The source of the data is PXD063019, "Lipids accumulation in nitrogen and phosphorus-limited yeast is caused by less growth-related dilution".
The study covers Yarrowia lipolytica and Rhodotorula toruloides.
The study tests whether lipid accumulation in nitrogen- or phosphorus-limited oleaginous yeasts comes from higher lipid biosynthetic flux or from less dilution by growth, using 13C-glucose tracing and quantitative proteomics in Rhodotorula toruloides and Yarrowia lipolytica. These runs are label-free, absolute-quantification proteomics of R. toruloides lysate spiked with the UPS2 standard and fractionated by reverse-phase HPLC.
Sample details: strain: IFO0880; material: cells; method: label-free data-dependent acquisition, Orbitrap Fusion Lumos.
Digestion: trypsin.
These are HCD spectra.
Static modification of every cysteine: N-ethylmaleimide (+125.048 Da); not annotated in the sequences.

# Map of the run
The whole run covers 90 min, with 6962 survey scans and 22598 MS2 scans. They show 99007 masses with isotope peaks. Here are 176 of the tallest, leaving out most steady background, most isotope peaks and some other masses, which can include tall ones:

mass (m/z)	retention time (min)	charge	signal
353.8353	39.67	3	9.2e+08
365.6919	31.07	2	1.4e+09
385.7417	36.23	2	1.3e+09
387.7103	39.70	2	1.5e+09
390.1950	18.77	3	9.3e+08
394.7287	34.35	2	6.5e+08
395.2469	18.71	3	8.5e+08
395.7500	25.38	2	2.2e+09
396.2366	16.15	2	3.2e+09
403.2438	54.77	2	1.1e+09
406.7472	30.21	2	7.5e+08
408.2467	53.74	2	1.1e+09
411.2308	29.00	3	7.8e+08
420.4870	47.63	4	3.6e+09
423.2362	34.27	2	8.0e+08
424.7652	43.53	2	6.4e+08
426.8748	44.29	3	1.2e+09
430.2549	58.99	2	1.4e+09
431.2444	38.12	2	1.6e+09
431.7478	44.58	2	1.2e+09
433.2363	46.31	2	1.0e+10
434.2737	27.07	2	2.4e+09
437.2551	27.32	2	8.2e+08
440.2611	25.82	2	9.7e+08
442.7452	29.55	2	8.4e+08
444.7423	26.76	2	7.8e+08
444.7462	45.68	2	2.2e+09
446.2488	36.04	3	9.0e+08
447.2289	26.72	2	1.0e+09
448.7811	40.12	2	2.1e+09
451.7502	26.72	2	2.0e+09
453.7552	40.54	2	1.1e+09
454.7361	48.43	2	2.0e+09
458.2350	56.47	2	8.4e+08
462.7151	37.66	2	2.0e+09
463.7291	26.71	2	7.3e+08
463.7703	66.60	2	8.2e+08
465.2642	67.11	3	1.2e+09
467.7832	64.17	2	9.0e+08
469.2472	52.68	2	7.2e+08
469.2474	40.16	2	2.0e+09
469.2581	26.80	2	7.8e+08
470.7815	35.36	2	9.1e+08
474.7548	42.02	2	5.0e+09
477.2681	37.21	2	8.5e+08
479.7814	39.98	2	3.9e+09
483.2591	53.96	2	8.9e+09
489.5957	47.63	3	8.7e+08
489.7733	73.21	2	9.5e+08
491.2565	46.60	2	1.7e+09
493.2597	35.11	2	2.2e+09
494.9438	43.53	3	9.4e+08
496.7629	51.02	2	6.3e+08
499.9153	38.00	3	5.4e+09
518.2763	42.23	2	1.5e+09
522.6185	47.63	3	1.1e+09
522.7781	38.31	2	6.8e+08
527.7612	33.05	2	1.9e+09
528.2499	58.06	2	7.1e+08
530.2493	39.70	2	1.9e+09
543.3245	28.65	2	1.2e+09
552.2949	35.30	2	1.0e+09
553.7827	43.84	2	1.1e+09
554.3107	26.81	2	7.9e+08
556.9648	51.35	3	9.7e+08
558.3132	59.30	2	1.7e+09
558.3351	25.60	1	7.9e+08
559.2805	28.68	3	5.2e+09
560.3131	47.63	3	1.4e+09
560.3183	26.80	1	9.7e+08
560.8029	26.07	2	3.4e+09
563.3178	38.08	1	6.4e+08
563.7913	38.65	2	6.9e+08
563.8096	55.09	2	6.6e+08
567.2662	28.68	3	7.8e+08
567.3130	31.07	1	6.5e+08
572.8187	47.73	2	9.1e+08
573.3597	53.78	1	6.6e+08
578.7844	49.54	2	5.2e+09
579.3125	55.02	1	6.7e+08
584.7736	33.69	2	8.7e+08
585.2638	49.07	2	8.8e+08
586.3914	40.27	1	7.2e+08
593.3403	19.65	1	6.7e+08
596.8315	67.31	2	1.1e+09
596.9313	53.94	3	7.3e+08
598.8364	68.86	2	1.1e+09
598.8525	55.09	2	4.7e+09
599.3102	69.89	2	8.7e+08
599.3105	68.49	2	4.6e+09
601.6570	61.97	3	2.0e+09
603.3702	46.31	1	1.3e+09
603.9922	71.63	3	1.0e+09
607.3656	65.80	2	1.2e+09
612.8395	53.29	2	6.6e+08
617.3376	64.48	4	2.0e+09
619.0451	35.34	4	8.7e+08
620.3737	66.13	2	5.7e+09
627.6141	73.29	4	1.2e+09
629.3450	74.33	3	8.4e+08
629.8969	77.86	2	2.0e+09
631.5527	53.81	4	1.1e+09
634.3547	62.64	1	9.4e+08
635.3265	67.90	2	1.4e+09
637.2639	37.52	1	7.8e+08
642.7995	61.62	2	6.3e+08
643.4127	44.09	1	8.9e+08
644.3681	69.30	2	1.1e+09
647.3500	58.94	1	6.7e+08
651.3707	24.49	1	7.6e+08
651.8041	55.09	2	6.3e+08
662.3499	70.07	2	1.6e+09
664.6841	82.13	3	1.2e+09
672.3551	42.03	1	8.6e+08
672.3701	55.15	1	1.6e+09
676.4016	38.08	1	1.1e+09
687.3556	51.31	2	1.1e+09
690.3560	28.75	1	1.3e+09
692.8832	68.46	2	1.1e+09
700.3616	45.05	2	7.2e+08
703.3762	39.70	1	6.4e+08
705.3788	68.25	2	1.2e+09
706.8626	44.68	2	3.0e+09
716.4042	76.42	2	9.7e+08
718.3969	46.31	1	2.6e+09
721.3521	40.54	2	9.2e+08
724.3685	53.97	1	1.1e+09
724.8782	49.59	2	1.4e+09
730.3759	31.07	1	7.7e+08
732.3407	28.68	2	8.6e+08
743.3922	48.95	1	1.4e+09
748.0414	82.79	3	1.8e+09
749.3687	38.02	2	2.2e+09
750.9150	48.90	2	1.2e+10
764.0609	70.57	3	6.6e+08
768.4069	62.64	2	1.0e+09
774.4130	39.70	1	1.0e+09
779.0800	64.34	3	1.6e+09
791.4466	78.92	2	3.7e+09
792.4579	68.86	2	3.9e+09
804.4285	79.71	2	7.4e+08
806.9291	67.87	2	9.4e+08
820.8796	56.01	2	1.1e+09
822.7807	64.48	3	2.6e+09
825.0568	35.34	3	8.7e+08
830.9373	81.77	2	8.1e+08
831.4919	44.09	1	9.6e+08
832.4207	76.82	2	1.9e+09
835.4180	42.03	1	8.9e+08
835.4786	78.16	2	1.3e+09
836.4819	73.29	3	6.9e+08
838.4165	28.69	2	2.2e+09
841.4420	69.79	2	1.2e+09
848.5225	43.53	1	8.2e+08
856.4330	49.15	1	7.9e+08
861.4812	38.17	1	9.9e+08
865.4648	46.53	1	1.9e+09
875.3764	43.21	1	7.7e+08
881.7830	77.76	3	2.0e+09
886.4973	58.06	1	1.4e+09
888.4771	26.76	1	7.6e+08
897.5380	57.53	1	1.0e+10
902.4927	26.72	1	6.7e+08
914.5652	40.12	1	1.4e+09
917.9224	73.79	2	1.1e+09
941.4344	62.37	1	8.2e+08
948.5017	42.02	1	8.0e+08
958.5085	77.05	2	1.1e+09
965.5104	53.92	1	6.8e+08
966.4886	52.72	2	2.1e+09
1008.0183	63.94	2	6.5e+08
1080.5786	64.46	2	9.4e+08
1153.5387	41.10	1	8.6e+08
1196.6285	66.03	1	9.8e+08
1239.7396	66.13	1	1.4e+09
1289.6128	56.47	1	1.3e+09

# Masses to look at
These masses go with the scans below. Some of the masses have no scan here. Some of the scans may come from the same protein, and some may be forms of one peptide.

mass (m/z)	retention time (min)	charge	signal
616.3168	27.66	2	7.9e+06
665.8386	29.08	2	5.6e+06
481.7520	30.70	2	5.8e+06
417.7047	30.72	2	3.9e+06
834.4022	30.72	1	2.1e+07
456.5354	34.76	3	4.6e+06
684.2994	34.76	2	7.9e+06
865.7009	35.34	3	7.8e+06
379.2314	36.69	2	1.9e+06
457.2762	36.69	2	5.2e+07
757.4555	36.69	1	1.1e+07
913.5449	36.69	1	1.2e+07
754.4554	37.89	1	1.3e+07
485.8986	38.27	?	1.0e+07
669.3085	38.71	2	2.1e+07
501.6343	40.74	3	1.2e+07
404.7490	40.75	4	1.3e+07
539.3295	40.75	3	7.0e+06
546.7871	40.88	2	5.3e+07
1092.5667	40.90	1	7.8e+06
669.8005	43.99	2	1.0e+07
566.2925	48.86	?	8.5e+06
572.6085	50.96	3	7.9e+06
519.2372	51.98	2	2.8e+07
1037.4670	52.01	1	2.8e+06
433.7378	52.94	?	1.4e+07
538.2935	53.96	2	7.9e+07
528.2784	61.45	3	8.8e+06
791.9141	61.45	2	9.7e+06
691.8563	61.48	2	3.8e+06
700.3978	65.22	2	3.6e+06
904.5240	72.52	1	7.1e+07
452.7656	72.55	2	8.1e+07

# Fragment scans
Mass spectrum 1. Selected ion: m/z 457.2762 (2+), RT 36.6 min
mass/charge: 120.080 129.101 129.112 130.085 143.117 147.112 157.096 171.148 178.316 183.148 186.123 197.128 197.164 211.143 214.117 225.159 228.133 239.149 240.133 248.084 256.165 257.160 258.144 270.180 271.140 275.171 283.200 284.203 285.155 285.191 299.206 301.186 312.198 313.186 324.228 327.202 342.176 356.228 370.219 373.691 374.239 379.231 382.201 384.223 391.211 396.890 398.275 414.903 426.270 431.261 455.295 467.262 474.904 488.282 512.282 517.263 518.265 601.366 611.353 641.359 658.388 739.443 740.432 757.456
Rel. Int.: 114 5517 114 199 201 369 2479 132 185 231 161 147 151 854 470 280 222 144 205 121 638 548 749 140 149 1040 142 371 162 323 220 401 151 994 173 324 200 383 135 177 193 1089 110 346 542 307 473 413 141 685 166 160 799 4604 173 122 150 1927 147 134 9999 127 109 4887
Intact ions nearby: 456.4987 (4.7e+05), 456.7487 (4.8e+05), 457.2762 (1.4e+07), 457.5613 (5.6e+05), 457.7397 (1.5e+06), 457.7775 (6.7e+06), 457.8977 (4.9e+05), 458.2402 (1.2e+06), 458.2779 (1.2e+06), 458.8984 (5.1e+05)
Fragment matches:
* 147.11 = y1 +K
* 275.17 = y2 +Q
* 374.24 = y3 +V
* 431.26 = y4 +G
* 488.28 = y5 +G
* 601.37 = y6 +I
* 301.19 = y6^2+
* 658.39 = y7 +G
* 757.46 = y8 +V
* 379.23 = y8^2+
* 157.10 = b2 +GV
* 256.17 = b3 +V
* 313.19 = b4 +G
* 426.27 = b5 +I
* 130.09 = y1-NH3
* 257.16 = y2-H2O
* 258.14 = y2-NH3
* 356.23 = y3-H2O
* 641.36 = y7-NH3
* 740.43 = y8-NH3
* 129.10 = a2
* 285.19 = a4
* 398.28 = a5
* 214.12 = int. GGV
* 228.13 = int. VQ
* 270.18 = int. VGI
* 285.16 = int. GVQ
* 327.20 = int. VGIG
* 342.18 = int. GGVQ
Candidates:
1) GVVGIGGVQK (99%)
From: Putative signal sequence binding protein (FGENESH: predicted gene_9.52, A0A0K3CK94)

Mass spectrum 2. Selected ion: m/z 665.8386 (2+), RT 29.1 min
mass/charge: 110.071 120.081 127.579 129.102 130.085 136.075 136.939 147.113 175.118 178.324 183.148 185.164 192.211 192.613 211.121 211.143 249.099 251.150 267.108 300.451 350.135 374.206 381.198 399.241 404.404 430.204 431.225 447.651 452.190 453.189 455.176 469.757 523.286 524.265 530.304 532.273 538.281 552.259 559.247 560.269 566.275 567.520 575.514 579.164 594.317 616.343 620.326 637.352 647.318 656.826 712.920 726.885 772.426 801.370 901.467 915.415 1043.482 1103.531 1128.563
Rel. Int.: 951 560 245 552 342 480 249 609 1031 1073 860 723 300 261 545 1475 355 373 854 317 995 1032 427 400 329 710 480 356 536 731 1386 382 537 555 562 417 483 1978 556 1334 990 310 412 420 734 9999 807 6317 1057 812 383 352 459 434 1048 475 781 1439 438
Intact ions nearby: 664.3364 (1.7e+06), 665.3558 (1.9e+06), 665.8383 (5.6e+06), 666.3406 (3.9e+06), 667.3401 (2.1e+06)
Fragment matches:
* 175.12 = y1 +R
* 530.30 = y4 +NQL
* 772.43 = y6 +IE
* 901.47 = y7 +E
* 1103.53 = y9 +SD
* 430.20 = b4
* 559.25 = b5 +E
* 801.37 = b7 +IE
* 915.42 = b8 +N
* 1043.48 = b9 +Q
* 211.12 = b2-NH3
Candidates:
1) ARSDEIENQLR (99%)
From: RHTO0S06e10704g1_1 (RHTO0S_06e10704g, A0A061B3D4)

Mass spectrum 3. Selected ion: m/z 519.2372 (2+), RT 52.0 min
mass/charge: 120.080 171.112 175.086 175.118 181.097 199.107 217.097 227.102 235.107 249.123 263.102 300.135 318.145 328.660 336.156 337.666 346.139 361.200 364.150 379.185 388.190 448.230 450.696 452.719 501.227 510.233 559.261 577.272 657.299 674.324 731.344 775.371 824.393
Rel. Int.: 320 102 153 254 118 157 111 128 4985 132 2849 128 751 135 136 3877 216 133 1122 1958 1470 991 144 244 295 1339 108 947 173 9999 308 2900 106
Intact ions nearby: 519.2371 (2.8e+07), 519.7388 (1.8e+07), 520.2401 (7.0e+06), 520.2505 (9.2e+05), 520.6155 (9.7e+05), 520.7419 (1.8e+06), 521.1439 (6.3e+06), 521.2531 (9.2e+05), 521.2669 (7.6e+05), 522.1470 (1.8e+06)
Fragment matches:
* 175.12 = y1 +R
* 361.20 = y2 +W
* 448.23 = y3 +S
* 577.27 = y4 +E
* 674.32 = y5 +P
* 337.67 = y5^2+
* 775.37 = y6 +T
* 388.19 = y6^2+
* 263.10 = b2 +DF
* 364.15 = b3 +T
* 559.26 = y4-H2O
* 657.30 = y5-NH3
* 328.66 = y5-H2O^2+
* 379.19 = y6-H2O^2+
* 452.72 = y7-H2O^2+
* 346.14 = b3-H2O
* 235.11 = a2
* 336.16 = a3
* 510.23 = precursor-H2O^2+
* 171.11 = int. TP-CO
* 181.10 = int. TP-H2O
* 199.11 = int. TP
* 227.10 = int. PE
* 249.12 = int. FT
* 120.08 = immonium F
Candidates:
1) DFTPESWR (99%)
From: BY PROTMAP: gi|472587257|gb|EMS24756.1| ABC transporter [Rhodosporidium toruloides NP11] gi|647401184|emb|CDR47255.1| RHTO0S14e01134g1_1 [Rhodosporidium toruloides] (FGENESH: predicted gene_2.547, A0A0K3CA36)

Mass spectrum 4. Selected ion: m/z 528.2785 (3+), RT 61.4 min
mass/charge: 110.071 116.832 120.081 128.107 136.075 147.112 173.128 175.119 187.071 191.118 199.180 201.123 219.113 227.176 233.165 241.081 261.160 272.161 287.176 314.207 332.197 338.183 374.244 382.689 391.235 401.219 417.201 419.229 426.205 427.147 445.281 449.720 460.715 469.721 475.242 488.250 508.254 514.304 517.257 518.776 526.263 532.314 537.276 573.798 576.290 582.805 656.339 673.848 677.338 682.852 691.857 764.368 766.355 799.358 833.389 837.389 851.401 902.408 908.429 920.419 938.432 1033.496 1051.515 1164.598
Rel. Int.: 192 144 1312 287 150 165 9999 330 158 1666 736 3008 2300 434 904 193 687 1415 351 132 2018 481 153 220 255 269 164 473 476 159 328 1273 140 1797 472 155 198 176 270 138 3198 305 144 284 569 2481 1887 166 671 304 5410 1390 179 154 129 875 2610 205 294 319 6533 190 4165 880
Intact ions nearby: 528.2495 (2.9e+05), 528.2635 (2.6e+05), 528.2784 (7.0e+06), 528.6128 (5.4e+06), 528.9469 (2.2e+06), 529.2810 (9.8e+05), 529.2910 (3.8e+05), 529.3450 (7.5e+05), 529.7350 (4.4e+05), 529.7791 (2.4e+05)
Fragment matches:
* 175.12 = y1 +R
* 338.18 = y2 +Y
* 475.24 = y3 +H
* 576.29 = y4 +T
* 677.34 = y5 +T
* 764.37 = y6 +S
* 382.69 = y6^2+
* 851.40 = y7 +S
* 426.21 = y7^2+
* 938.43 = y8 +S
* 469.72 = y8^2+
* 1051.52 = y9 +L
* 526.26 = y9^2+
* 1164.60 = y10 +I
* 582.81 = y10^2+
* 656.34 = y11^2+ +F
* 691.86 = y12^2+ +A
* 201.12 = b2 +SI
* 272.16 = b3 +A
* 419.23 = b4 +F
* 532.31 = b5 +I
* 833.39 = y7-H2O
* 417.20 = y7-H2O^2+
* 920.42 = y8-H2O
* 460.72 = y8-H2O^2+
* 517.26 = y9-H2O^2+
* 573.80 = y10-H2O^2+
* 682.85 = y12-H2O^2+
* 401.22 = b4-H2O
* 514.30 = b5-H2O
* 173.13 = a2
* 391.24 = a4
* 191.12 = int. AF-CO
* 199.18 = int. IL-CO
* 219.11 = int. AF
* 227.18 = int. IL
* 233.17 = int. FI-CO
* 261.16 = int. FI
* 314.21 = int. ILS
* 332.20 = int. IAF
* 374.24 = int. FIL
* 445.28 = int. IAFI
* 110.07 = immonium H
* 120.08 = immonium F
* 136.08 = immonium Y
Candidates:
1) SIAFILSSSTTHYR (99%)
From: Putative signal sequence binding protein (FGENESH: predicted gene_9.52, A0A0K3CK94)

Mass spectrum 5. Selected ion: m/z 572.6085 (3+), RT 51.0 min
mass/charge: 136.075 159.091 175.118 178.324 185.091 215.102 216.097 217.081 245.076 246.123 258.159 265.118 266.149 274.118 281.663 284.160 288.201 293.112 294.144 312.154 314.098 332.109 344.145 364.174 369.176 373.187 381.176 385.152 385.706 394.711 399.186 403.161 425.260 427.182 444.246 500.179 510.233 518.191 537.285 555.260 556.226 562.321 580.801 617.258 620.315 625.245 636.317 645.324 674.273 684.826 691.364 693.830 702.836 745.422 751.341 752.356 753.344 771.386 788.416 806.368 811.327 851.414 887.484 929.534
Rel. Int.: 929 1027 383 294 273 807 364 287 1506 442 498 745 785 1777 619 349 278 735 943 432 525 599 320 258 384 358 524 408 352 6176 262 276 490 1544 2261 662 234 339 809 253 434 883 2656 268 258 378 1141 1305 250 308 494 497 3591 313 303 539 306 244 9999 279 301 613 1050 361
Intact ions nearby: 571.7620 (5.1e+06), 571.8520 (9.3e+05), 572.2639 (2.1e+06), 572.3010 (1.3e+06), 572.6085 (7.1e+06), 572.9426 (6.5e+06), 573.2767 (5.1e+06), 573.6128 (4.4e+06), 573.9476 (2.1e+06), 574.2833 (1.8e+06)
Fragment matches:
* 175.12 = y1 +R
* 288.20 = y2 +L
* 425.26 = y3 +H
* 562.32 = y4 +H
* 281.66 = y4^2+
* 691.36 = y5 +E
* 788.42 = y6 +P
* 394.71 = y6^2+
* 887.48 = y7 +V
* 444.25 = y7^2+
* 537.29 = y8^2+ +W
* 580.80 = y9^2+ +S
* 645.32 = y10^2+ +E
* 702.84 = y11^2+ +D
* 312.15 = b3 +(-17.03)-QTV
* 427.18 = b4 +D
* 556.23 = b5 +E
* 771.39 = y6-NH3
* 385.71 = y6-H2O^2+
* 636.32 = y10-H2O^2+
* 693.83 = y11-H2O^2+
* 294.14 = b3-H2O
* 625.25 = b6-H2O
* 811.33 = b7-H2O
* 185.09 = a2
* 284.16 = a3
* 399.19 = a4
* 215.10 = int. VD
* 217.08 = int. ES
* 245.08 = int. DE
* 246.12 = int. SW-CO
* 274.12 = int. SW
* 314.10 = int. DES-H2O
* 332.11 = int. DES
* 344.15 = int. VDE
* 373.19 = int. SWV
* 385.15 = int. ESW-H2O
* 403.16 = int. ESW
* 518.19 = int. DESW
* 159.09 = immonium W
Candidates:
1) (-17.03)-QTVDESWVPEHHLR (99%)
From: BY PROTMAP: gi|472581179|gb|EMS18928.1| signal sequence receptor alpha chain [Rhodosporidium toruloides NP11] gi|647402825|emb|CDR49026.1| RHTO0S22e01552g1_1 [Rhodosporidium toruloides] (FGENESH: predicted gene_15.151, A0A0K3CMZ9)

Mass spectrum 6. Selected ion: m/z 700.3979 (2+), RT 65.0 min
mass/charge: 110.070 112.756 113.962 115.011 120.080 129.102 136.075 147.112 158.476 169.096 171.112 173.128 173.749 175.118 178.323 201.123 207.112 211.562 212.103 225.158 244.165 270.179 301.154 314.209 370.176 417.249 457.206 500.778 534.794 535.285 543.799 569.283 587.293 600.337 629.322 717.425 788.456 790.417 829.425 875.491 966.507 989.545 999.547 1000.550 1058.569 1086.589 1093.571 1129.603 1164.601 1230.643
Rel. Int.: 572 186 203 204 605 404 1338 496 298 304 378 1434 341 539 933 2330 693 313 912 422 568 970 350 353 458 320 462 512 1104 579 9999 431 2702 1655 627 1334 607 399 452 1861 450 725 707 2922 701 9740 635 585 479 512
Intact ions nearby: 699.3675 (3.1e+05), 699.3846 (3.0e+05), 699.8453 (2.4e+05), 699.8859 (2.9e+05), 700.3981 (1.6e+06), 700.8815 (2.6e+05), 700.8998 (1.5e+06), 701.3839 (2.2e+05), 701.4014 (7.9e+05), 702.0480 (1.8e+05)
Fragment matches:
* 175.12 = y1 +R
* 717.43 = y7
* 788.46 = y8 +A
* 875.49 = y9 +S
* 989.55 = y10 +N
* 1086.59 = y11 +P
* 543.80 = y11^2+
* 600.34 = y12^2+ +I
* 201.12 = b2 +SL
* 314.21 = b3 +I
* 534.79 = y11-H2O^2+
* 535.29 = y11-NH3^2+
* 173.13 = a2
* 212.10 = int. PN
* 457.21 = int. PNSAS
Candidates:
1) SLIPNSASAAISIR (99%)
From: BY PROTMAP: gi|647400532|emb|CDR46091.1| RHTO0S12e00210g1_1 [Rhodosporidium toruloides] (FGENESH: predicted gene_14.264, A0A0K3CPF1)

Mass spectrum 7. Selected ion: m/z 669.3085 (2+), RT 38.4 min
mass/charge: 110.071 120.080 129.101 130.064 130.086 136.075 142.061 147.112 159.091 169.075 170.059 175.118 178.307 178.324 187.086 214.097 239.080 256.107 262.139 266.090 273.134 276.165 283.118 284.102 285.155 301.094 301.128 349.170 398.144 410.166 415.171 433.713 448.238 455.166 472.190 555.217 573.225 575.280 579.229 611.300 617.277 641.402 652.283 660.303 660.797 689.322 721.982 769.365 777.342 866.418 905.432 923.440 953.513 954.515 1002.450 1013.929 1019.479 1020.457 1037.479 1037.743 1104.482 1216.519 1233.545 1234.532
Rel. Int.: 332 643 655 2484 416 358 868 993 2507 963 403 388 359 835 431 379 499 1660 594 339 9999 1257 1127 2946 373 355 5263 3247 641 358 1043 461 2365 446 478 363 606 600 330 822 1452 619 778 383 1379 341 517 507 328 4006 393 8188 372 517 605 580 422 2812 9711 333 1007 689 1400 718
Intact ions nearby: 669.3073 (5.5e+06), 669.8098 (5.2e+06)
Fragment matches:
* 147.11 = y1 +K
* 262.14 = y2 +D
* 349.17 = y3 +S
* 448.24 = y4 +V
* 611.30 = y5 +Y
* 769.37 = y7 +TG
* 866.42 = y8 +P
* 433.71 = y8^2+
* 923.44 = y9 +G
* 1037.48 = y10 +N
* 301.13 = b2 +NW
* 415.17 = b3 +N
* 472.19 = b4 +G
* 129.10 = y1-H2O
* 130.09 = y1-NH3
* 905.43 = y9-H2O
* 1019.48 = y10-H2O
* 1020.46 = y10-NH3
* 283.12 = b2-H2O
* 284.10 = b2-NH3
* 398.14 = b3-NH3
* 455.17 = b4-NH3
* 652.28 = b6-H2O
* 273.13 = a2
* 660.30 = precursor-H2O^2+
* 660.80 = precursor-NH3^2+
* 136.08 = immonium Y
* 159.09 = immonium W
Candidates:
1) NWNGPTGYVSDK (99%)
From: cytochrome-b5 reductase (FGENESH: predicted gene_7.5, A0A0K3CDE6)

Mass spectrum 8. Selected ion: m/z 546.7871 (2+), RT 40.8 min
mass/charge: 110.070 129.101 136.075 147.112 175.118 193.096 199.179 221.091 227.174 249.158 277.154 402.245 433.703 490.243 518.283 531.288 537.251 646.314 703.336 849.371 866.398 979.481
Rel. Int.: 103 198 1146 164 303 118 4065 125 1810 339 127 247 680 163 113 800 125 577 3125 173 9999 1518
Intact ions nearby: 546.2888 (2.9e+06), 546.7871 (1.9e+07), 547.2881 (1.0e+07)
Fragment matches:
* 175.12 = y1 +R
* 402.25 = y3 +NI
* 531.29 = y4 +E
* 646.31 = y5 +D
* 703.34 = y6 +G
* 866.40 = y7 +Y
* 433.70 = y7^2+
* 979.48 = y8 +L
* 490.24 = y8^2+
* 227.17 = b2 +IL
* 849.37 = y7-NH3
* 199.18 = a2
* 193.10 = int. YG-CO
* 221.09 = int. YG
* 249.16 = int. LY-CO
* 277.15 = int. LY
* 136.08 = immonium Y
Candidates:
1) ILYGDENIR (99%)
From: BY PROTMAP: gi|472587257|gb|EMS24756.1| ABC transporter [Rhodosporidium toruloides NP11] gi|647401184|emb|CDR47255.1| RHTO0S14e01134g1_1 [Rhodosporidium toruloides] (FGENESH: predicted gene_2.547, A0A0K3CA36)

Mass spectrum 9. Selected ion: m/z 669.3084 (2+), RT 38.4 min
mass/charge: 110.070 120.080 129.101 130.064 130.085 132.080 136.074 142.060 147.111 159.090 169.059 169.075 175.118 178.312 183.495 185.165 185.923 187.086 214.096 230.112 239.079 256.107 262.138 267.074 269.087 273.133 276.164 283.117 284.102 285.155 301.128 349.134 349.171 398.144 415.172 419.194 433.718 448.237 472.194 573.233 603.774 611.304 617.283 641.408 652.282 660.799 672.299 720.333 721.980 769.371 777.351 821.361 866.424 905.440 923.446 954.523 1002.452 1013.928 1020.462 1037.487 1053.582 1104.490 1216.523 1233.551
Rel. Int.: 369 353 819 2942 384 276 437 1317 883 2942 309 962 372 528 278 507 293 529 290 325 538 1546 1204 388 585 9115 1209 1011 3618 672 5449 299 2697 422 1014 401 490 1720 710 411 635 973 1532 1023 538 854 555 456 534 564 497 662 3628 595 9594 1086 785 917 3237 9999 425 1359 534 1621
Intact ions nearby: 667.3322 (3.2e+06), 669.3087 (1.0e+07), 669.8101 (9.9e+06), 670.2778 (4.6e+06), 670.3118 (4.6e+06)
Same precursor as scan 7 and at about the same time. Recurring here: scan 7's y3, y4, y5, y7, y8, y8^2+, y9 and y10.
Fragment matches:
* 147.11 = y1 +K
* 262.14 = y2 +D
* 349.17 = y3 +S
* 448.24 = y4 +V
* 611.30 = y5 +Y
* 769.37 = y7 +TG
* 866.42 = y8 +P
* 433.72 = y8^2+
* 923.45 = y9 +G
* 1037.49 = y10 +N
* 301.13 = b2 +NW
* 415.17 = b3 +N
* 472.19 = b4 +G
* 129.10 = y1-H2O
* 130.09 = y1-NH3
* 905.44 = y9-H2O
* 1020.46 = y10-NH3
* 603.77 = y11-NH3^2+
* 283.12 = b2-H2O
* 284.10 = b2-NH3
* 398.14 = b3-NH3
* 652.28 = b6-H2O
* 273.13 = a2
* 660.80 = precursor-NH3^2+
* 419.19 = int. PTGY
* 136.07 = immonium Y
* 159.09 = immonium W
Candidates:
1) NWNGPTGYVSDK (99%)
From: cytochrome-b5 reductase (FGENESH: predicted gene_7.5, A0A0K3CDE6)

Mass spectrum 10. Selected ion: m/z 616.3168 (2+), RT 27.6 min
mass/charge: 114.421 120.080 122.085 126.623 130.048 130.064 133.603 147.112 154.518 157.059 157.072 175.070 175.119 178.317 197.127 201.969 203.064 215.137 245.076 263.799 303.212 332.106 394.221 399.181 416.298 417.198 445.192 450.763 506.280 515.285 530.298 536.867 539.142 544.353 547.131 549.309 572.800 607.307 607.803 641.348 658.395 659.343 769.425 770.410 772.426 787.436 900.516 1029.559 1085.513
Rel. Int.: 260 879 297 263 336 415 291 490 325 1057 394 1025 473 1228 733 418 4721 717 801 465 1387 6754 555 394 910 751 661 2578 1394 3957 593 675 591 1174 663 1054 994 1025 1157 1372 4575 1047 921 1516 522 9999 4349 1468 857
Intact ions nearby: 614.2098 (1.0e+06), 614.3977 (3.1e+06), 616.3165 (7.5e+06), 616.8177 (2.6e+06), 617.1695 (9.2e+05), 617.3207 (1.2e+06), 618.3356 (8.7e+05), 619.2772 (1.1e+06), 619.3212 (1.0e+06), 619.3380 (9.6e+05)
Fragment matches:
* 147.11 = y1 +K
* 303.21 = y2 +R
* 416.30 = y3 +L
* 544.35 = y4 +Q
* 658.40 = y5 +N
* 787.44 = y6 +E
* 394.22 = y6^2+
* 900.52 = y7 +I
* 450.76 = y7^2+
* 1029.56 = y8 +E
* 515.29 = y8^2+
* 572.80 = y9^2+ +D
* 203.06 = b2 +SD
* 332.11 = b3 +E
* 445.19 = b4 +I
* 1085.51 = b9
* 769.43 = y6-H2O
* 770.41 = y6-NH3
* 506.28 = y8-H2O^2+
* 175.07 = a2
* 417.20 = a4
* 607.31 = precursor-H2O^2+
* 607.80 = precursor-NH3^2+
* 245.08 = int. DE
Candidates:
1) SDEIENQLRK (99%)
From: RHTO0S06e10704g1_1 (RHTO0S_06e10704g, A0A061B3D4)

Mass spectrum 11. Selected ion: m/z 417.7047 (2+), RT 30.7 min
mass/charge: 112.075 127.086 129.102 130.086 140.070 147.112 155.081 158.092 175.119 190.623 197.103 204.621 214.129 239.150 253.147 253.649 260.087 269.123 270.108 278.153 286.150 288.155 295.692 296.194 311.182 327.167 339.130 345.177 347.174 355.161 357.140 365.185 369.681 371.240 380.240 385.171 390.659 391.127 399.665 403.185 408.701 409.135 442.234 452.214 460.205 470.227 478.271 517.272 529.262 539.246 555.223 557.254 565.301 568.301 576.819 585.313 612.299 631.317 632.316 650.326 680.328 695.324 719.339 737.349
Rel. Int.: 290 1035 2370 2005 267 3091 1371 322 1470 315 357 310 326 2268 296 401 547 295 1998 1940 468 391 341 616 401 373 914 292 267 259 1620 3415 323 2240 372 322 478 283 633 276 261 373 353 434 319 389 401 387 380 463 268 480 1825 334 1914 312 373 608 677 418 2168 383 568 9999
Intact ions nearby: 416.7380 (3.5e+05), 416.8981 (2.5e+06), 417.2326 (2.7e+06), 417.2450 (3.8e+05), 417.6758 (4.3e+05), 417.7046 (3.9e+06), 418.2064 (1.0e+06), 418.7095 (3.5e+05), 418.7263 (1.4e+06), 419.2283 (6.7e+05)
Fragment matches:
* 147.11 = y1 +K
* 278.15 = y2 +M
* 365.19 = y3 +S
* 478.27 = y4 +I
* 565.30 = y5 +S
* 680.33 = y6 +D
* 737.35 = y7 +G
* 155.08 = b2 +PG
* 270.11 = b3 +D
* 357.14 = b4 +S
* 470.23 = b5 +I
* 557.25 = b6 +S
* 129.10 = y1-H2O
* 130.09 = y1-NH3
* 347.17 = y3-H2O
* 719.34 = y7-H2O
* 339.13 = b4-H2O
* 452.21 = b5-H2O
* 539.25 = b6-H2O
* 127.09 = a2
* 529.26 = a6
* 408.70 = precursor-H2O^2+
* 260.09 = int. GDS
* 288.16 = int. SIS
* 403.19 = int. DSIS
Candidates:
1) PGDSISMK (99%)
From: cytochrome-b5 reductase (FGENESH: predicted gene_7.5, A0A0K3CDE6)

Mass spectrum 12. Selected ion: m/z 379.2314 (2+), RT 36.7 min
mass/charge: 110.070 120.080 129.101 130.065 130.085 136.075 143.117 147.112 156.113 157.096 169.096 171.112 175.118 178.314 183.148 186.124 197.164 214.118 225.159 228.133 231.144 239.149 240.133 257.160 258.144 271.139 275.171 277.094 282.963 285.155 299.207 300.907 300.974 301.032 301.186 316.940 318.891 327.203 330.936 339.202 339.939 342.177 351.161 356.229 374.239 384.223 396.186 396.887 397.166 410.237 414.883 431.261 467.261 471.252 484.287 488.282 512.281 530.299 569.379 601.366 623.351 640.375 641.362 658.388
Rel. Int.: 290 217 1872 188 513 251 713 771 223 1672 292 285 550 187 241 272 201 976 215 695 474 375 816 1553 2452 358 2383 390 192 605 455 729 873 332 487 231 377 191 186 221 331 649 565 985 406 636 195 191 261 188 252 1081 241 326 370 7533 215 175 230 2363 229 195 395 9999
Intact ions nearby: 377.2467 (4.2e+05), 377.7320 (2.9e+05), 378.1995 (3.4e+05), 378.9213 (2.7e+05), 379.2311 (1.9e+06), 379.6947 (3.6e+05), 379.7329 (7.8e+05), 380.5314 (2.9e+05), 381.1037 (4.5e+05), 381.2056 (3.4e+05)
Relative to scan 1, the neutral mass is about 156.09 Da lighter. The two peak together, so the shorter may have broken off the longer in the ion source. Shared peaks include that scan's y1, y2, y3, y4, y5, y6, y6^2+ and y7. Shifted by that mass: that scan's b4 to 157.10 (b2 here).
Fragment matches:
* 147.11 = y1 +K
* 275.17 = y2 +Q
* 374.24 = y3 +V
* 431.26 = y4 +G
* 488.28 = y5 +G
* 601.37 = y6 +I
* 301.19 = y6^2+
* 658.39 = y7 +G
* 157.10 = b2 +VG
* 327.20 = b4 +IG
* 384.22 = b5 +G
* 130.09 = y1-NH3
* 257.16 = y2-H2O
* 258.14 = y2-NH3
* 356.23 = y3-H2O
* 471.25 = y5-NH3
* 641.36 = y7-NH3
* 129.10 = a2
* 299.21 = a4
* 143.12 = int. GI-CO
* 171.11 = int. GI
* 214.12 = int. GGV
* 228.13 = int. VQ
* 285.16 = int. GVQ
* 342.18 = int. GGVQ
Candidates:
1) VGIGGVQK (99%)
From: Putative signal sequence binding protein (FGENESH: predicted gene_9.52, A0A0K3CK94)

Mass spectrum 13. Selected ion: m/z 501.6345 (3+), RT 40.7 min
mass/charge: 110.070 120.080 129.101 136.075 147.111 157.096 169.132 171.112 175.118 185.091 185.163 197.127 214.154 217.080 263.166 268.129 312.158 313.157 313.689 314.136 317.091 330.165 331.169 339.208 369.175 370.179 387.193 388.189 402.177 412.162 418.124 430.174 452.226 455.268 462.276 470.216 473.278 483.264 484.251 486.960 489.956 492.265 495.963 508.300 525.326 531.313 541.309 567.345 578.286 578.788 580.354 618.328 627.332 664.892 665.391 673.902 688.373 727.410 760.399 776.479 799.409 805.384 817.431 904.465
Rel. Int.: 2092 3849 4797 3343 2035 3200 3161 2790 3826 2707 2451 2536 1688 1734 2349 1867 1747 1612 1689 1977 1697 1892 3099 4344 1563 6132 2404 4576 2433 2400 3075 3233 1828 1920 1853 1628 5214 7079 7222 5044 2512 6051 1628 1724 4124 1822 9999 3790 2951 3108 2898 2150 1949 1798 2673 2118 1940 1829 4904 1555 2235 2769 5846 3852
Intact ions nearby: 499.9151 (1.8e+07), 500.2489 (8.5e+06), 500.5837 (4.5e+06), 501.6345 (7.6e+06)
Fragment matches:
* 175.12 = y1 +R
* 525.33 = y4 +PPR
* 263.17 = y4^2+
* 313.69 = y5^2+ +T
* 727.41 = y6 +T
* 462.28 = y8^2+ +PV
* 567.35 = y10^2+ +PL
* 673.90 = y12^2+ +GR
* 157.10 = b2 +GV
* 580.35 = b6
* 339.21 = b7^2+ +P
* 776.48 = b8 +V
* 664.89 = b13^2+
* 508.30 = y4-NH3
* 665.39 = y12-NH3^2+
* 129.10 = a2
* 495.96 = precursor-NH3^3+
Candidates:
1) GVGRPLPVTTPPRR (99%)
From: BY PROTMAP: gi|472587257|gb|EMS24756.1| ABC transporter [Rhodosporidium toruloides NP11] gi|647401184|emb|CDR47255.1| RHTO0S14e01134g1_1 [Rhodosporidium toruloides] (FGENESH: predicted gene_2.547, A0A0K3CA36)

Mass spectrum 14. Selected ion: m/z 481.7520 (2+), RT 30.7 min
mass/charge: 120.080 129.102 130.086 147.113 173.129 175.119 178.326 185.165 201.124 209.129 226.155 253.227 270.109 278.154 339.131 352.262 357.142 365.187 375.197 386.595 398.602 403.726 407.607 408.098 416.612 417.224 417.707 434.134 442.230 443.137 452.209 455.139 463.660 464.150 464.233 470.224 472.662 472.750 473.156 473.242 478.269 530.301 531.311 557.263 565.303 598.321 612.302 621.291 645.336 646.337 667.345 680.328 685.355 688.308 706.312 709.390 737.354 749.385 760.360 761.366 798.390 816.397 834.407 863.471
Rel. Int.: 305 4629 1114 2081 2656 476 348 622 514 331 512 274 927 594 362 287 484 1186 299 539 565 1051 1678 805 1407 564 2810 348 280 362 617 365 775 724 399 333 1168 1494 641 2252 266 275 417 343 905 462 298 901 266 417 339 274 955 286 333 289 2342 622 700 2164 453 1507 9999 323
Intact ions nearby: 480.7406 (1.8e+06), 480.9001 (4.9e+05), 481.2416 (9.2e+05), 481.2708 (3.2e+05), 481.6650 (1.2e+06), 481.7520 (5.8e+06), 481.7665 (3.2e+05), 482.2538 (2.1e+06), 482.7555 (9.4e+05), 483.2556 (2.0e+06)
Relative to scan 11, this peptide measures about 128.09 Da heavier. Recurring here: scan 11's y1, y2, y3, y4, y5, y6 and y7. Moved by the same mass: that scan's b5 to 598.32 (b6 here), b6 to 685.36 (b7 here).
Fragment matches:
* 147.11 = y1 +K
* 278.15 = y2 +M
* 365.19 = y3 +S
* 478.27 = y4 +I
* 565.30 = y5 +S
* 680.33 = y6 +D
* 737.35 = y7 +G
* 834.41 = y8 +P
* 417.71 = y8^2+
* 226.16 = b2 +KP
* 598.32 = b6
* 685.36 = b7 +S
* 816.40 = b8 +M
* 129.10 = y1-H2O
* 130.09 = y1-NH3
* 209.13 = b2-NH3
* 667.35 = b7-H2O
* 798.39 = b8-H2O
* 472.75 = precursor-H2O^2+
* 473.24 = precursor-NH3^2+
* 173.13 = int. SI-CO
* 201.12 = int. SI
* 270.11 = int. PGD
* 357.14 = int. PGDS
* 470.22 = int. PGDSI
* 557.26 = int. PGDSIS
Candidates:
1) KPGDSISMK (99%)
From: cytochrome-b5 reductase (FGENESH: predicted gene_7.5, A0A0K3CDE6)

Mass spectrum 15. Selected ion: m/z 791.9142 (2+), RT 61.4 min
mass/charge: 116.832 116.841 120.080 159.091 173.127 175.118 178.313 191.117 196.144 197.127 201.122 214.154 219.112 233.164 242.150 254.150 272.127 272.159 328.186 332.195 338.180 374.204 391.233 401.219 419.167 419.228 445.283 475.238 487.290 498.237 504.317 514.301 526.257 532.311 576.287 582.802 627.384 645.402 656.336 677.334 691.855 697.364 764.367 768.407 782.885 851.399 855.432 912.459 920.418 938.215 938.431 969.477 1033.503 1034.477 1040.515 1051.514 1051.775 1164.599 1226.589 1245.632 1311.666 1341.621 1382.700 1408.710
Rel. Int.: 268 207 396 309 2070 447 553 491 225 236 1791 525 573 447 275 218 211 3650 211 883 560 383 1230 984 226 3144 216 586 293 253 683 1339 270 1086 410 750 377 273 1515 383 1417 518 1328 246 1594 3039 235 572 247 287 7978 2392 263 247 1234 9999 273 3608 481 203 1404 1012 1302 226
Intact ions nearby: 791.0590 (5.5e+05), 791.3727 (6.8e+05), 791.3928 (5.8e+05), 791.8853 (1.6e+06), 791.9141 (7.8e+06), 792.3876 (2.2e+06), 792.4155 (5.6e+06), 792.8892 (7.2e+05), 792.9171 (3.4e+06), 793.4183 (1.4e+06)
Same neutral mass as scan 4, at another charge and at about the same time. Shared peaks include that scan's y7, y8, y9, y9^2+, y10, y10^2+, y11^2+ and y12^2+.
Fragment matches:
* 175.12 = y1 +R
* 338.18 = y2 +Y
* 475.24 = y3 +H
* 576.29 = y4 +T
* 677.33 = y5 +T
* 764.37 = y6 +S
* 851.40 = y7 +S
* 938.43 = y8 +S
* 1051.51 = y9 +L
* 526.26 = y9^2+
* 1164.60 = y10 +I
* 582.80 = y10^2+
* 1311.67 = y11 +F
* 656.34 = y11^2+
* 1382.70 = y12 +A
* 691.86 = y12^2+
* 201.12 = b2 +SI
* 272.16 = b3 +A
* 419.23 = b4 +F
* 532.31 = b5 +I
* 645.40 = b6 +L
* 1245.63 = b12
* 1408.71 = b13 +Y
* 920.42 = y8-H2O
* 1033.50 = y9-H2O
* 254.15 = b3-H2O
* 401.22 = b4-H2O
* 514.30 = b5-H2O
* 627.38 = b6-H2O
* 173.13 = a2
* 391.23 = a4
* 504.32 = a5
* 191.12 = int. AF-CO
* 219.11 = int. AF
* 332.20 = int. IAF
* 445.28 = int. IAFI
* 120.08 = immonium F
Candidates:
1) SIAFILSSSTTHYR (99%)
From: Putative signal sequence binding protein (FGENESH: predicted gene_9.52, A0A0K3CK94)

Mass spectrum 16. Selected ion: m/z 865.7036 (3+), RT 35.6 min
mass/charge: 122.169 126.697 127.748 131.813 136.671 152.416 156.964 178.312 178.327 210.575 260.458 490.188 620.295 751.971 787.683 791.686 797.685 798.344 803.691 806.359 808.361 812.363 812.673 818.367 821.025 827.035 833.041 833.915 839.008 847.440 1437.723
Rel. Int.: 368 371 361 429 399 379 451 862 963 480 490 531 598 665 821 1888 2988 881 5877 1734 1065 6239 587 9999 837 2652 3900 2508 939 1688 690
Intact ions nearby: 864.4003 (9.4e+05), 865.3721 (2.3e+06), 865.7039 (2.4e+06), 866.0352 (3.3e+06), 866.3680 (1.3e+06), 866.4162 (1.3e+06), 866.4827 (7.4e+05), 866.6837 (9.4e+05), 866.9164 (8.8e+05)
Fragment matches: none
Candidates: no confident match

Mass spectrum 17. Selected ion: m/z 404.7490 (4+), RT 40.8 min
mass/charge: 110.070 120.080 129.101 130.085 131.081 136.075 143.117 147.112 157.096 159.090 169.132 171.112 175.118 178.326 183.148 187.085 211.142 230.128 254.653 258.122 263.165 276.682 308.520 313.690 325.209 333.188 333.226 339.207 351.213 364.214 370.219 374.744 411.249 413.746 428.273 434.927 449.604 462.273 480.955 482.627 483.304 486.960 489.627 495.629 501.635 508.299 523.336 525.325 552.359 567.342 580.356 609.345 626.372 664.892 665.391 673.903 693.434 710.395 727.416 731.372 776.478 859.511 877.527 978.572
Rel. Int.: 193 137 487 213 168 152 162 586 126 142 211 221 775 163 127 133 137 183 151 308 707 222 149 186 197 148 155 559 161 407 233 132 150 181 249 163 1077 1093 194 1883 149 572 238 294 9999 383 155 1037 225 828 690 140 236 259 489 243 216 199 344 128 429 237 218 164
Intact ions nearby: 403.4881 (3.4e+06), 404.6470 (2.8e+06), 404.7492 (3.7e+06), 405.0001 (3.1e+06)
Compared with scan 13, this peptide measures about 113.09 Da heavier. The two peak together, so the shorter may have broken off the longer in the ion source. The peaks in common include scan 13's y1, y4, y4^2+, y5^2+, y6, y8^2+, y10^2+ and y12^2+. Moved by the same mass: scan 13's b6 to 693.43 (b7 here).
Fragment matches:
* 175.12 = y1 +R
* 428.27 = y3 +PR
* 525.33 = y4 +P
* 263.17 = y4^2+
* 626.37 = y5 +T
* 313.69 = y5^2+
* 727.42 = y6 +T
* 364.21 = y6^2+
* 413.75 = y7^2+ +V
* 462.27 = y8^2+ +P
* 308.52 = y8^3+
* 567.34 = y10^2+ +PL
* 673.90 = y12^2+ +GR
* 449.60 = y12^3+
* 482.63 = y13^3+ +V
* 501.64 = y14^3+ +G
* 171.11 = b2 +LG
* 483.30 = b5 +VGR
* 580.36 = b6 +P
* 693.43 = b7 +L
* 411.25 = y3-NH3
* 508.30 = y4-NH3
* 254.65 = y4-NH3^2+
* 609.35 = y5-NH3
* 710.40 = y6-NH3
* 664.89 = y12-H2O^2+
* 665.39 = y12-NH3^2+
* 143.12 = a2
* 552.36 = a6
* 129.10 = int. GV-CO
* 157.10 = int. GV
* 183.15 = int. PL-CO
* 211.14 = int. PL
* 351.21 = int. PPR
* 370.22 = int. GVGR
Candidates:
1) LGVGRPLPVTTPPRR (99%)
From: BY PROTMAP: gi|472587257|gb|EMS24756.1| ABC transporter [Rhodosporidium toruloides NP11] gi|647401184|emb|CDR47255.1| RHTO0S14e01134g1_1 [Rhodosporidium toruloides] (FGENESH: predicted gene_2.547, A0A0K3CA36)

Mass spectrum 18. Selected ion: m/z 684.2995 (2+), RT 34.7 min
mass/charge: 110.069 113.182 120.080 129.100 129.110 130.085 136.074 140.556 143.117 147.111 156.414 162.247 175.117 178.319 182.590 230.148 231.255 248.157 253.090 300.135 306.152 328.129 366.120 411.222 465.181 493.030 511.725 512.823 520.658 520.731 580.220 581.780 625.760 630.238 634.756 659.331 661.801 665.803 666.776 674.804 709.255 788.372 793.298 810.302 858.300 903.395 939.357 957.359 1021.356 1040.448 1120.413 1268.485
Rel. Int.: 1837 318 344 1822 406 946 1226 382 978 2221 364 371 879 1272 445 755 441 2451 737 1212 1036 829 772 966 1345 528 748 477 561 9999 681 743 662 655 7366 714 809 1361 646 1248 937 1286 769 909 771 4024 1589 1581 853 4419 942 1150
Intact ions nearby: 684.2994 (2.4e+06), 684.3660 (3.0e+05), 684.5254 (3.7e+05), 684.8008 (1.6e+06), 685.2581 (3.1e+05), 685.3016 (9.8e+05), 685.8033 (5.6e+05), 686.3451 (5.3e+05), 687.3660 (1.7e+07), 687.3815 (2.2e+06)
Fragment matches:
* 147.11 = y1 +K
* 248.16 = y2 +T
* 411.22 = y3 +Y
* 659.33 = y5 +TF
* 788.37 = y6 +E
* 903.40 = y7 +D
* 1040.45 = y8 +H
* 520.73 = y8^2+
* 1268.49 = y9 +C
* 634.76 = y9^2+
* 328.13 = b2 +VC
* 465.18 = b3 +H
* 580.22 = b4 +D
* 709.26 = b5 +E
* 810.30 = b6 +T
* 957.36 = b7 +F
* 1120.41 = b8 +Y
* 129.10 = y1-H2O
* 130.09 = y1-NH3
* 230.15 = y2-H2O
* 511.73 = y8-H2O^2+
* 625.76 = y9-H2O^2+
* 939.36 = b7-H2O
* 300.14 = a2
* 253.09 = int. HD
* 366.12 = int. CH
* 110.07 = immonium H
* 120.08 = immonium F
* 136.07 = immonium Y
Candidates:
1) VCHDETFYTK (99%)
From: Putative signal sequence binding protein (FGENESH: predicted gene_9.52, A0A0K3CK94)

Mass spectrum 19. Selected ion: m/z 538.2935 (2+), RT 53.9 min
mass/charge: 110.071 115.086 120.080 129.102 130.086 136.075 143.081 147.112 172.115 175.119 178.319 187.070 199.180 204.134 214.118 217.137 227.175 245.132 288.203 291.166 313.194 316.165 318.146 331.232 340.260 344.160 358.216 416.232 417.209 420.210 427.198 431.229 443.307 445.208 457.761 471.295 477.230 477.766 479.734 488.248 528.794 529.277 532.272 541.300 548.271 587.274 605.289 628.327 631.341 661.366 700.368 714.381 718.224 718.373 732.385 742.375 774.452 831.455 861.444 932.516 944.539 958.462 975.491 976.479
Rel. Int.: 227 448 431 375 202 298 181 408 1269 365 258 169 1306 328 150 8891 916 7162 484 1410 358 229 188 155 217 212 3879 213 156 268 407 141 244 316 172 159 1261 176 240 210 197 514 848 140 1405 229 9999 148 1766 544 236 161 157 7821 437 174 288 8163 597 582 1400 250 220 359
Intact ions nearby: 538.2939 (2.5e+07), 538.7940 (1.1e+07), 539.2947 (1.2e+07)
Fragment matches:
* 147.11 = y1 +K
* 204.13 = y2 +G
* 291.17 = y3 +S
* 420.21 = y4 +E
* 477.23 = y5 +G
* 548.27 = y6 +A
* 605.29 = y7 +G
* 718.37 = y8 +L
* 831.46 = y9 +L
* 416.23 = y9^2+
* 944.54 = y10 +L
* 245.13 = b2 +ML
* 358.22 = b3 +L
* 471.30 = b4 +L
* 129.10 = y1-H2O
* 130.09 = y1-NH3
* 587.27 = y7-H2O
* 700.37 = y8-H2O
* 217.14 = a2
* 443.31 = a4
* 187.07 = int. GE
* 199.18 = int. LL-CO
* 227.18 = int. LL
* 340.26 = int. LLL
Candidates:
1) MLLLGAGESGK (99%)
From: RHTO0S06e10704g1_1 (RHTO0S_06e10704g, A0A061B3D4)

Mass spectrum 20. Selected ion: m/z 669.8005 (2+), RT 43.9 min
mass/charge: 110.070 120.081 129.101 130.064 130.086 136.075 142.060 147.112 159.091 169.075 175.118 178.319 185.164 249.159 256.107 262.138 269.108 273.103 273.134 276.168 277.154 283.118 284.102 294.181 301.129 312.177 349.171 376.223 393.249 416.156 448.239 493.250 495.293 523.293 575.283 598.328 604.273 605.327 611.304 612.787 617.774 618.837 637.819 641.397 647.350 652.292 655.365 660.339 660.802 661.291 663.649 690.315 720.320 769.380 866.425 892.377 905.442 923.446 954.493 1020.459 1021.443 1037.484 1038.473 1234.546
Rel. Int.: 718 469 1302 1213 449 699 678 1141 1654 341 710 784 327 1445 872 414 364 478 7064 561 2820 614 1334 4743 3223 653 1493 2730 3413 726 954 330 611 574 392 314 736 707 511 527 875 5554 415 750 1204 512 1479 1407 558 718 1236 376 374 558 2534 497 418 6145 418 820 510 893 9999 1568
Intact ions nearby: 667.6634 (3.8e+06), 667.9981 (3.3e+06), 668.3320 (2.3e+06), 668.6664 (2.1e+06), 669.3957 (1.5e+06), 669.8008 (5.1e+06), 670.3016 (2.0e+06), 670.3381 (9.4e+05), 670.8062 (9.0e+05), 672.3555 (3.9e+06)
Relative to scan 7, this peptide measures about 0.98 Da heavier. Shared peaks include that scan's y1, y2, y3, y4, y5, y7, y8 and y9. Moved by the same mass: scan 7's b3 to 416.16, y10 to 1038.47.
Fragment matches:
* 147.11 = y1 +K
* 262.14 = y2 +D
* 349.17 = y3 +S
* 448.24 = y4 +V
* 611.30 = y5 +Y
* 769.38 = y7 +TG
* 866.43 = y8 +P
* 923.45 = y9 +G
* 1038.47 = y10 +N(+0.98)
* 301.13 = b2 +NW
* 416.16 = b3 +N(+0.98)
* 129.10 = y1-H2O
* 130.09 = y1-NH3
* 905.44 = y9-H2O
* 1020.46 = y10-H2O
* 1021.44 = y10-NH3
* 283.12 = b2-H2O
* 284.10 = b2-NH3
* 273.13 = a2
* 660.80 = precursor-H2O^2+
* 661.29 = precursor-NH3^2+
* 136.08 = immonium Y
* 159.09 = immonium W
Candidates:
1) NWN(+0.98)GPTGYVSDK (99%)
From: cytochrome-b5 reductase (FGENESH: predicted gene_7.5, A0A0K3CDE6)

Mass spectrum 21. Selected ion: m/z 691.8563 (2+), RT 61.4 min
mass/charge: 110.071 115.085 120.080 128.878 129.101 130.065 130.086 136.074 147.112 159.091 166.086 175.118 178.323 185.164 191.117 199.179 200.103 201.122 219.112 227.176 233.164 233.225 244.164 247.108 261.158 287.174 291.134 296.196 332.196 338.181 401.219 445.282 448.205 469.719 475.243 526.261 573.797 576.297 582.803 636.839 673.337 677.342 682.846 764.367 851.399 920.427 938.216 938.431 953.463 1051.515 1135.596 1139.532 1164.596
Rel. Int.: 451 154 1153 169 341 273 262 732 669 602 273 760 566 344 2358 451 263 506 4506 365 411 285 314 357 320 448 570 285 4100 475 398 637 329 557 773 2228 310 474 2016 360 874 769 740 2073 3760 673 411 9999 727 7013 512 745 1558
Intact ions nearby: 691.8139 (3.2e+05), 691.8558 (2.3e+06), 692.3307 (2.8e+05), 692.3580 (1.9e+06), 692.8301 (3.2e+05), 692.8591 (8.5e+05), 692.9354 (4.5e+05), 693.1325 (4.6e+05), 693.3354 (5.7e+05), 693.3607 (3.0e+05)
Against scan 4, the neutral mass is about 200.12 Da lighter. Recurring here: that scan's y6, y7, y8, y8^2+, y9, y9^2+, y10 and y10^2+. Moved by the same mass: scan 4's b4 to 219.11 (b2 here), b5 to 332.20 (b3 here).
Fragment matches:
* 175.12 = y1 +R
* 338.18 = y2 +Y
* 475.24 = y3 +H
* 677.34 = y5 +TT
* 764.37 = y6 +S
* 851.40 = y7 +S
* 938.43 = y8 +S
* 469.72 = y8^2+
* 1051.52 = y9 +L
* 526.26 = y9^2+
* 1164.60 = y10 +I
* 582.80 = y10^2+
* 219.11 = b2 +AF
* 332.20 = b3 +I
* 445.28 = b4 +L
* 920.43 = y8-H2O
* 573.80 = y10-H2O^2+
* 191.12 = a2
* 682.85 = precursor-H2O^2+
* 199.18 = int. IL-CO
* 201.12 = int. LS
* 227.18 = int. IL
* 233.16 = int. FI-CO
* 261.16 = int. FI
* 110.07 = immonium H
* 120.08 = immonium F
* 136.07 = immonium Y
Candidates:
1) AFILSSSTTHYR (99%)
From: Putative signal sequence binding protein (FGENESH: predicted gene_9.52, A0A0K3CK94)

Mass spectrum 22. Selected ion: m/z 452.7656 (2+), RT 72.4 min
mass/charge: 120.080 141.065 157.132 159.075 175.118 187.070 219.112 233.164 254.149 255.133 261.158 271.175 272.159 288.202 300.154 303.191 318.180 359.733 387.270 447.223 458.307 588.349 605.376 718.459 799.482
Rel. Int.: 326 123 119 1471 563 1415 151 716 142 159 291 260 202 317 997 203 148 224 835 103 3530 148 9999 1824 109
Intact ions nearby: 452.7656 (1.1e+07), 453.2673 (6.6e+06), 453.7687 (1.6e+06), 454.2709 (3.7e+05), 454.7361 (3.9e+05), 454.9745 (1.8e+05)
Fragment matches:
* 175.12 = y1 +R
* 288.20 = y2 +L
* 387.27 = y3 +V
* 458.31 = y4 +A
* 605.38 = y5 +F
* 303.19 = y5^2+
* 718.46 = y6 +I
* 359.73 = y6^2+
* 187.07 = b2 +DA
* 300.15 = b3 +I
* 447.22 = b4 +F
* 271.18 = y2-NH3
* 588.35 = y5-NH3
* 159.08 = a2
* 272.16 = a3
* 219.11 = int. FA
* 233.16 = int. IF-CO
* 261.16 = int. IF
* 318.18 = int. FAV
* 120.08 = immonium F
Candidates:
1) DAIFAVLR (99%)
From: Arf-GAP domain-containing protein (AAT19DRAFT_9902, A0A2T0A198)

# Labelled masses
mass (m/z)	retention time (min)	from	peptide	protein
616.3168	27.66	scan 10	SDEIENQLRK	RHTO0S06e10704g1_1 (A0A061B3D4)
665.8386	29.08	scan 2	ARSDEIENQLR	RHTO0S06e10704g1_1 (A0A061B3D4)
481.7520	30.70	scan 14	KPGDSISMK	cytochrome-b5 reductase (A0A0K3CDE6)
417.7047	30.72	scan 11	PGDSISMK	cytochrome-b5 reductase (A0A0K3CDE6)
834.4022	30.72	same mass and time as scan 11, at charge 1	PGDSISMK	cytochrome-b5 reductase (A0A0K3CDE6)
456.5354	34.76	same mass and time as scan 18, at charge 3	VCHDETFYTK	Putative signal sequence binding protein (A0A0K3CK94)
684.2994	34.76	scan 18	VCHDETFYTK	Putative signal sequence binding protein (A0A0K3CK94)
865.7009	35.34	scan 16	unassigned	-
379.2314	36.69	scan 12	VGIGGVQK	Putative signal sequence binding protein (A0A0K3CK94)
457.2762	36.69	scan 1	GVVGIGGVQK	Putative signal sequence binding protein (A0A0K3CK94)
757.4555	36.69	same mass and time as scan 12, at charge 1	VGIGGVQK	Putative signal sequence binding protein (A0A0K3CK94)
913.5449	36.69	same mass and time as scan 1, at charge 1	GVVGIGGVQK	Putative signal sequence binding protein (A0A0K3CK94)
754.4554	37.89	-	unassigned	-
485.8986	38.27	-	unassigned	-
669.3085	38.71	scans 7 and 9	NWNGPTGYVSDK	cytochrome-b5 reductase (A0A0K3CDE6)
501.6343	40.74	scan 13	GVGRPLPVTTPPRR	BY PROTMAP: gi|472587257|gb|EMS24756.1| ABC transporter [Rhodosporidium toruloides NP11] gi|647401184|emb|CDR47255.1| RHTO0S14e01134g1_1 [Rhodosporidium toruloides] (A0A0K3CA36)
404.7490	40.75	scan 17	LGVGRPLPVTTPPRR	BY PROTMAP: gi|472587257|gb|EMS24756.1| ABC transporter [Rhodosporidium toruloides NP11] gi|647401184|emb|CDR47255.1| RHTO0S14e01134g1_1 [Rhodosporidium toruloides] (A0A0K3CA36)
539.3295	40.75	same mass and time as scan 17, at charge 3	LGVGRPLPVTTPPRR	BY PROTMAP: gi|472587257|gb|EMS24756.1| ABC transporter [Rhodosporidium toruloides NP11] gi|647401184|emb|CDR47255.1| RHTO0S14e01134g1_1 [Rhodosporidium toruloides] (A0A0K3CA36)
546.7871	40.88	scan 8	ILYGDENIR	BY PROTMAP: gi|472587257|gb|EMS24756.1| ABC transporter [Rhodosporidium toruloides NP11] gi|647401184|emb|CDR47255.1| RHTO0S14e01134g1_1 [Rhodosporidium toruloides] (A0A0K3CA36)
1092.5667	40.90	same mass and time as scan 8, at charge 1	ILYGDENIR	BY PROTMAP: gi|472587257|gb|EMS24756.1| ABC transporter [Rhodosporidium toruloides NP11] gi|647401184|emb|CDR47255.1| RHTO0S14e01134g1_1 [Rhodosporidium toruloides] (A0A0K3CA36)
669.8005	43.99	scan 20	NWN(+0.98)GPTGYVSDK	cytochrome-b5 reductase (A0A0K3CDE6)
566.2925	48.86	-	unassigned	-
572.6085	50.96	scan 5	(-17.03)-QTVDESWVPEHHLR	BY PROTMAP: gi|472581179|gb|EMS18928.1| signal sequence receptor alpha chain [Rhodosporidium toruloides NP11] gi|647402825|emb|CDR49026.1| RHTO0S22e01552g1_1 [Rhodosporidium toruloides] (A0A0K3CMZ9)
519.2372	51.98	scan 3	DFTPESWR	BY PROTMAP: gi|472587257|gb|EMS24756.1| ABC transporter [Rhodosporidium toruloides NP11] gi|647401184|emb|CDR47255.1| RHTO0S14e01134g1_1 [Rhodosporidium toruloides] (A0A0K3CA36)
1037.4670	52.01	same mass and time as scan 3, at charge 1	DFTPESWR	BY PROTMAP: gi|472587257|gb|EMS24756.1| ABC transporter [Rhodosporidium toruloides NP11] gi|647401184|emb|CDR47255.1| RHTO0S14e01134g1_1 [Rhodosporidium toruloides] (A0A0K3CA36)
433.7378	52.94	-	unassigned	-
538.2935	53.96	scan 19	MLLLGAGESGK	RHTO0S06e10704g1_1 (A0A061B3D4)
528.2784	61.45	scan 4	SIAFILSSSTTHYR	Putative signal sequence binding protein (A0A0K3CK94)
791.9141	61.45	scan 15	SIAFILSSSTTHYR	Putative signal sequence binding protein (A0A0K3CK94)
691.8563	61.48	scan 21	AFILSSSTTHYR	Putative signal sequence binding protein (A0A0K3CK94)
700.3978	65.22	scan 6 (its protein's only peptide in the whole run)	SLIPNSASAAISIR	BY PROTMAP: gi|647400532|emb|CDR46091.1| RHTO0S12e00210g1_1 [Rhodosporidium toruloides] (A0A0K3CPF1) (rests on one peptide)
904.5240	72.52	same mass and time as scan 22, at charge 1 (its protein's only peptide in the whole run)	DAIFAVLR	Arf-GAP domain-containing protein (A0A2T0A198) (rests on one peptide)
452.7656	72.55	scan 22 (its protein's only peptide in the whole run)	DAIFAVLR	Arf-GAP domain-containing protein (A0A2T0A198) (rests on one peptide)

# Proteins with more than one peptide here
- Scans 1, 4, 12, 15, 18 and 21: 5 peptides of Putative signal sequence binding protein (FGENESH: predicted gene_9.52, A0A0K3CK94). These scans cover residues 103-116, 167-176 and 277-286 of its 1506 residues.
- Scans 2, 10 and 19: 3 peptides of RHTO0S06e10704g1_1 (RHTO0S_06e10704g, A0A061B3D4). These scans cover residues 15-26 and 37-47 of its 354 residues.
- Scans 3, 8, 13 and 17: 4 peptides of BY PROTMAP: gi|472587257|gb|EMS24756.1| ABC transporter [Rhodosporidium toruloides NP11] gi|647401184|emb|CDR47255.1| RHTO0S14e01134g1_1 [Rhodosporidium toruloides] (FGENESH: predicted gene_2.547, A0A0K3CA36). These scans cover residues 484-498 and 558-574 of its 757 residues.
- Scans 7, 9, 11, 14 and 20: 3 peptides of cytochrome-b5 reductase (FGENESH: predicted gene_7.5, A0A0K3CDE6). These scans cover residues 199-207 and 292-303 of its 368 residues.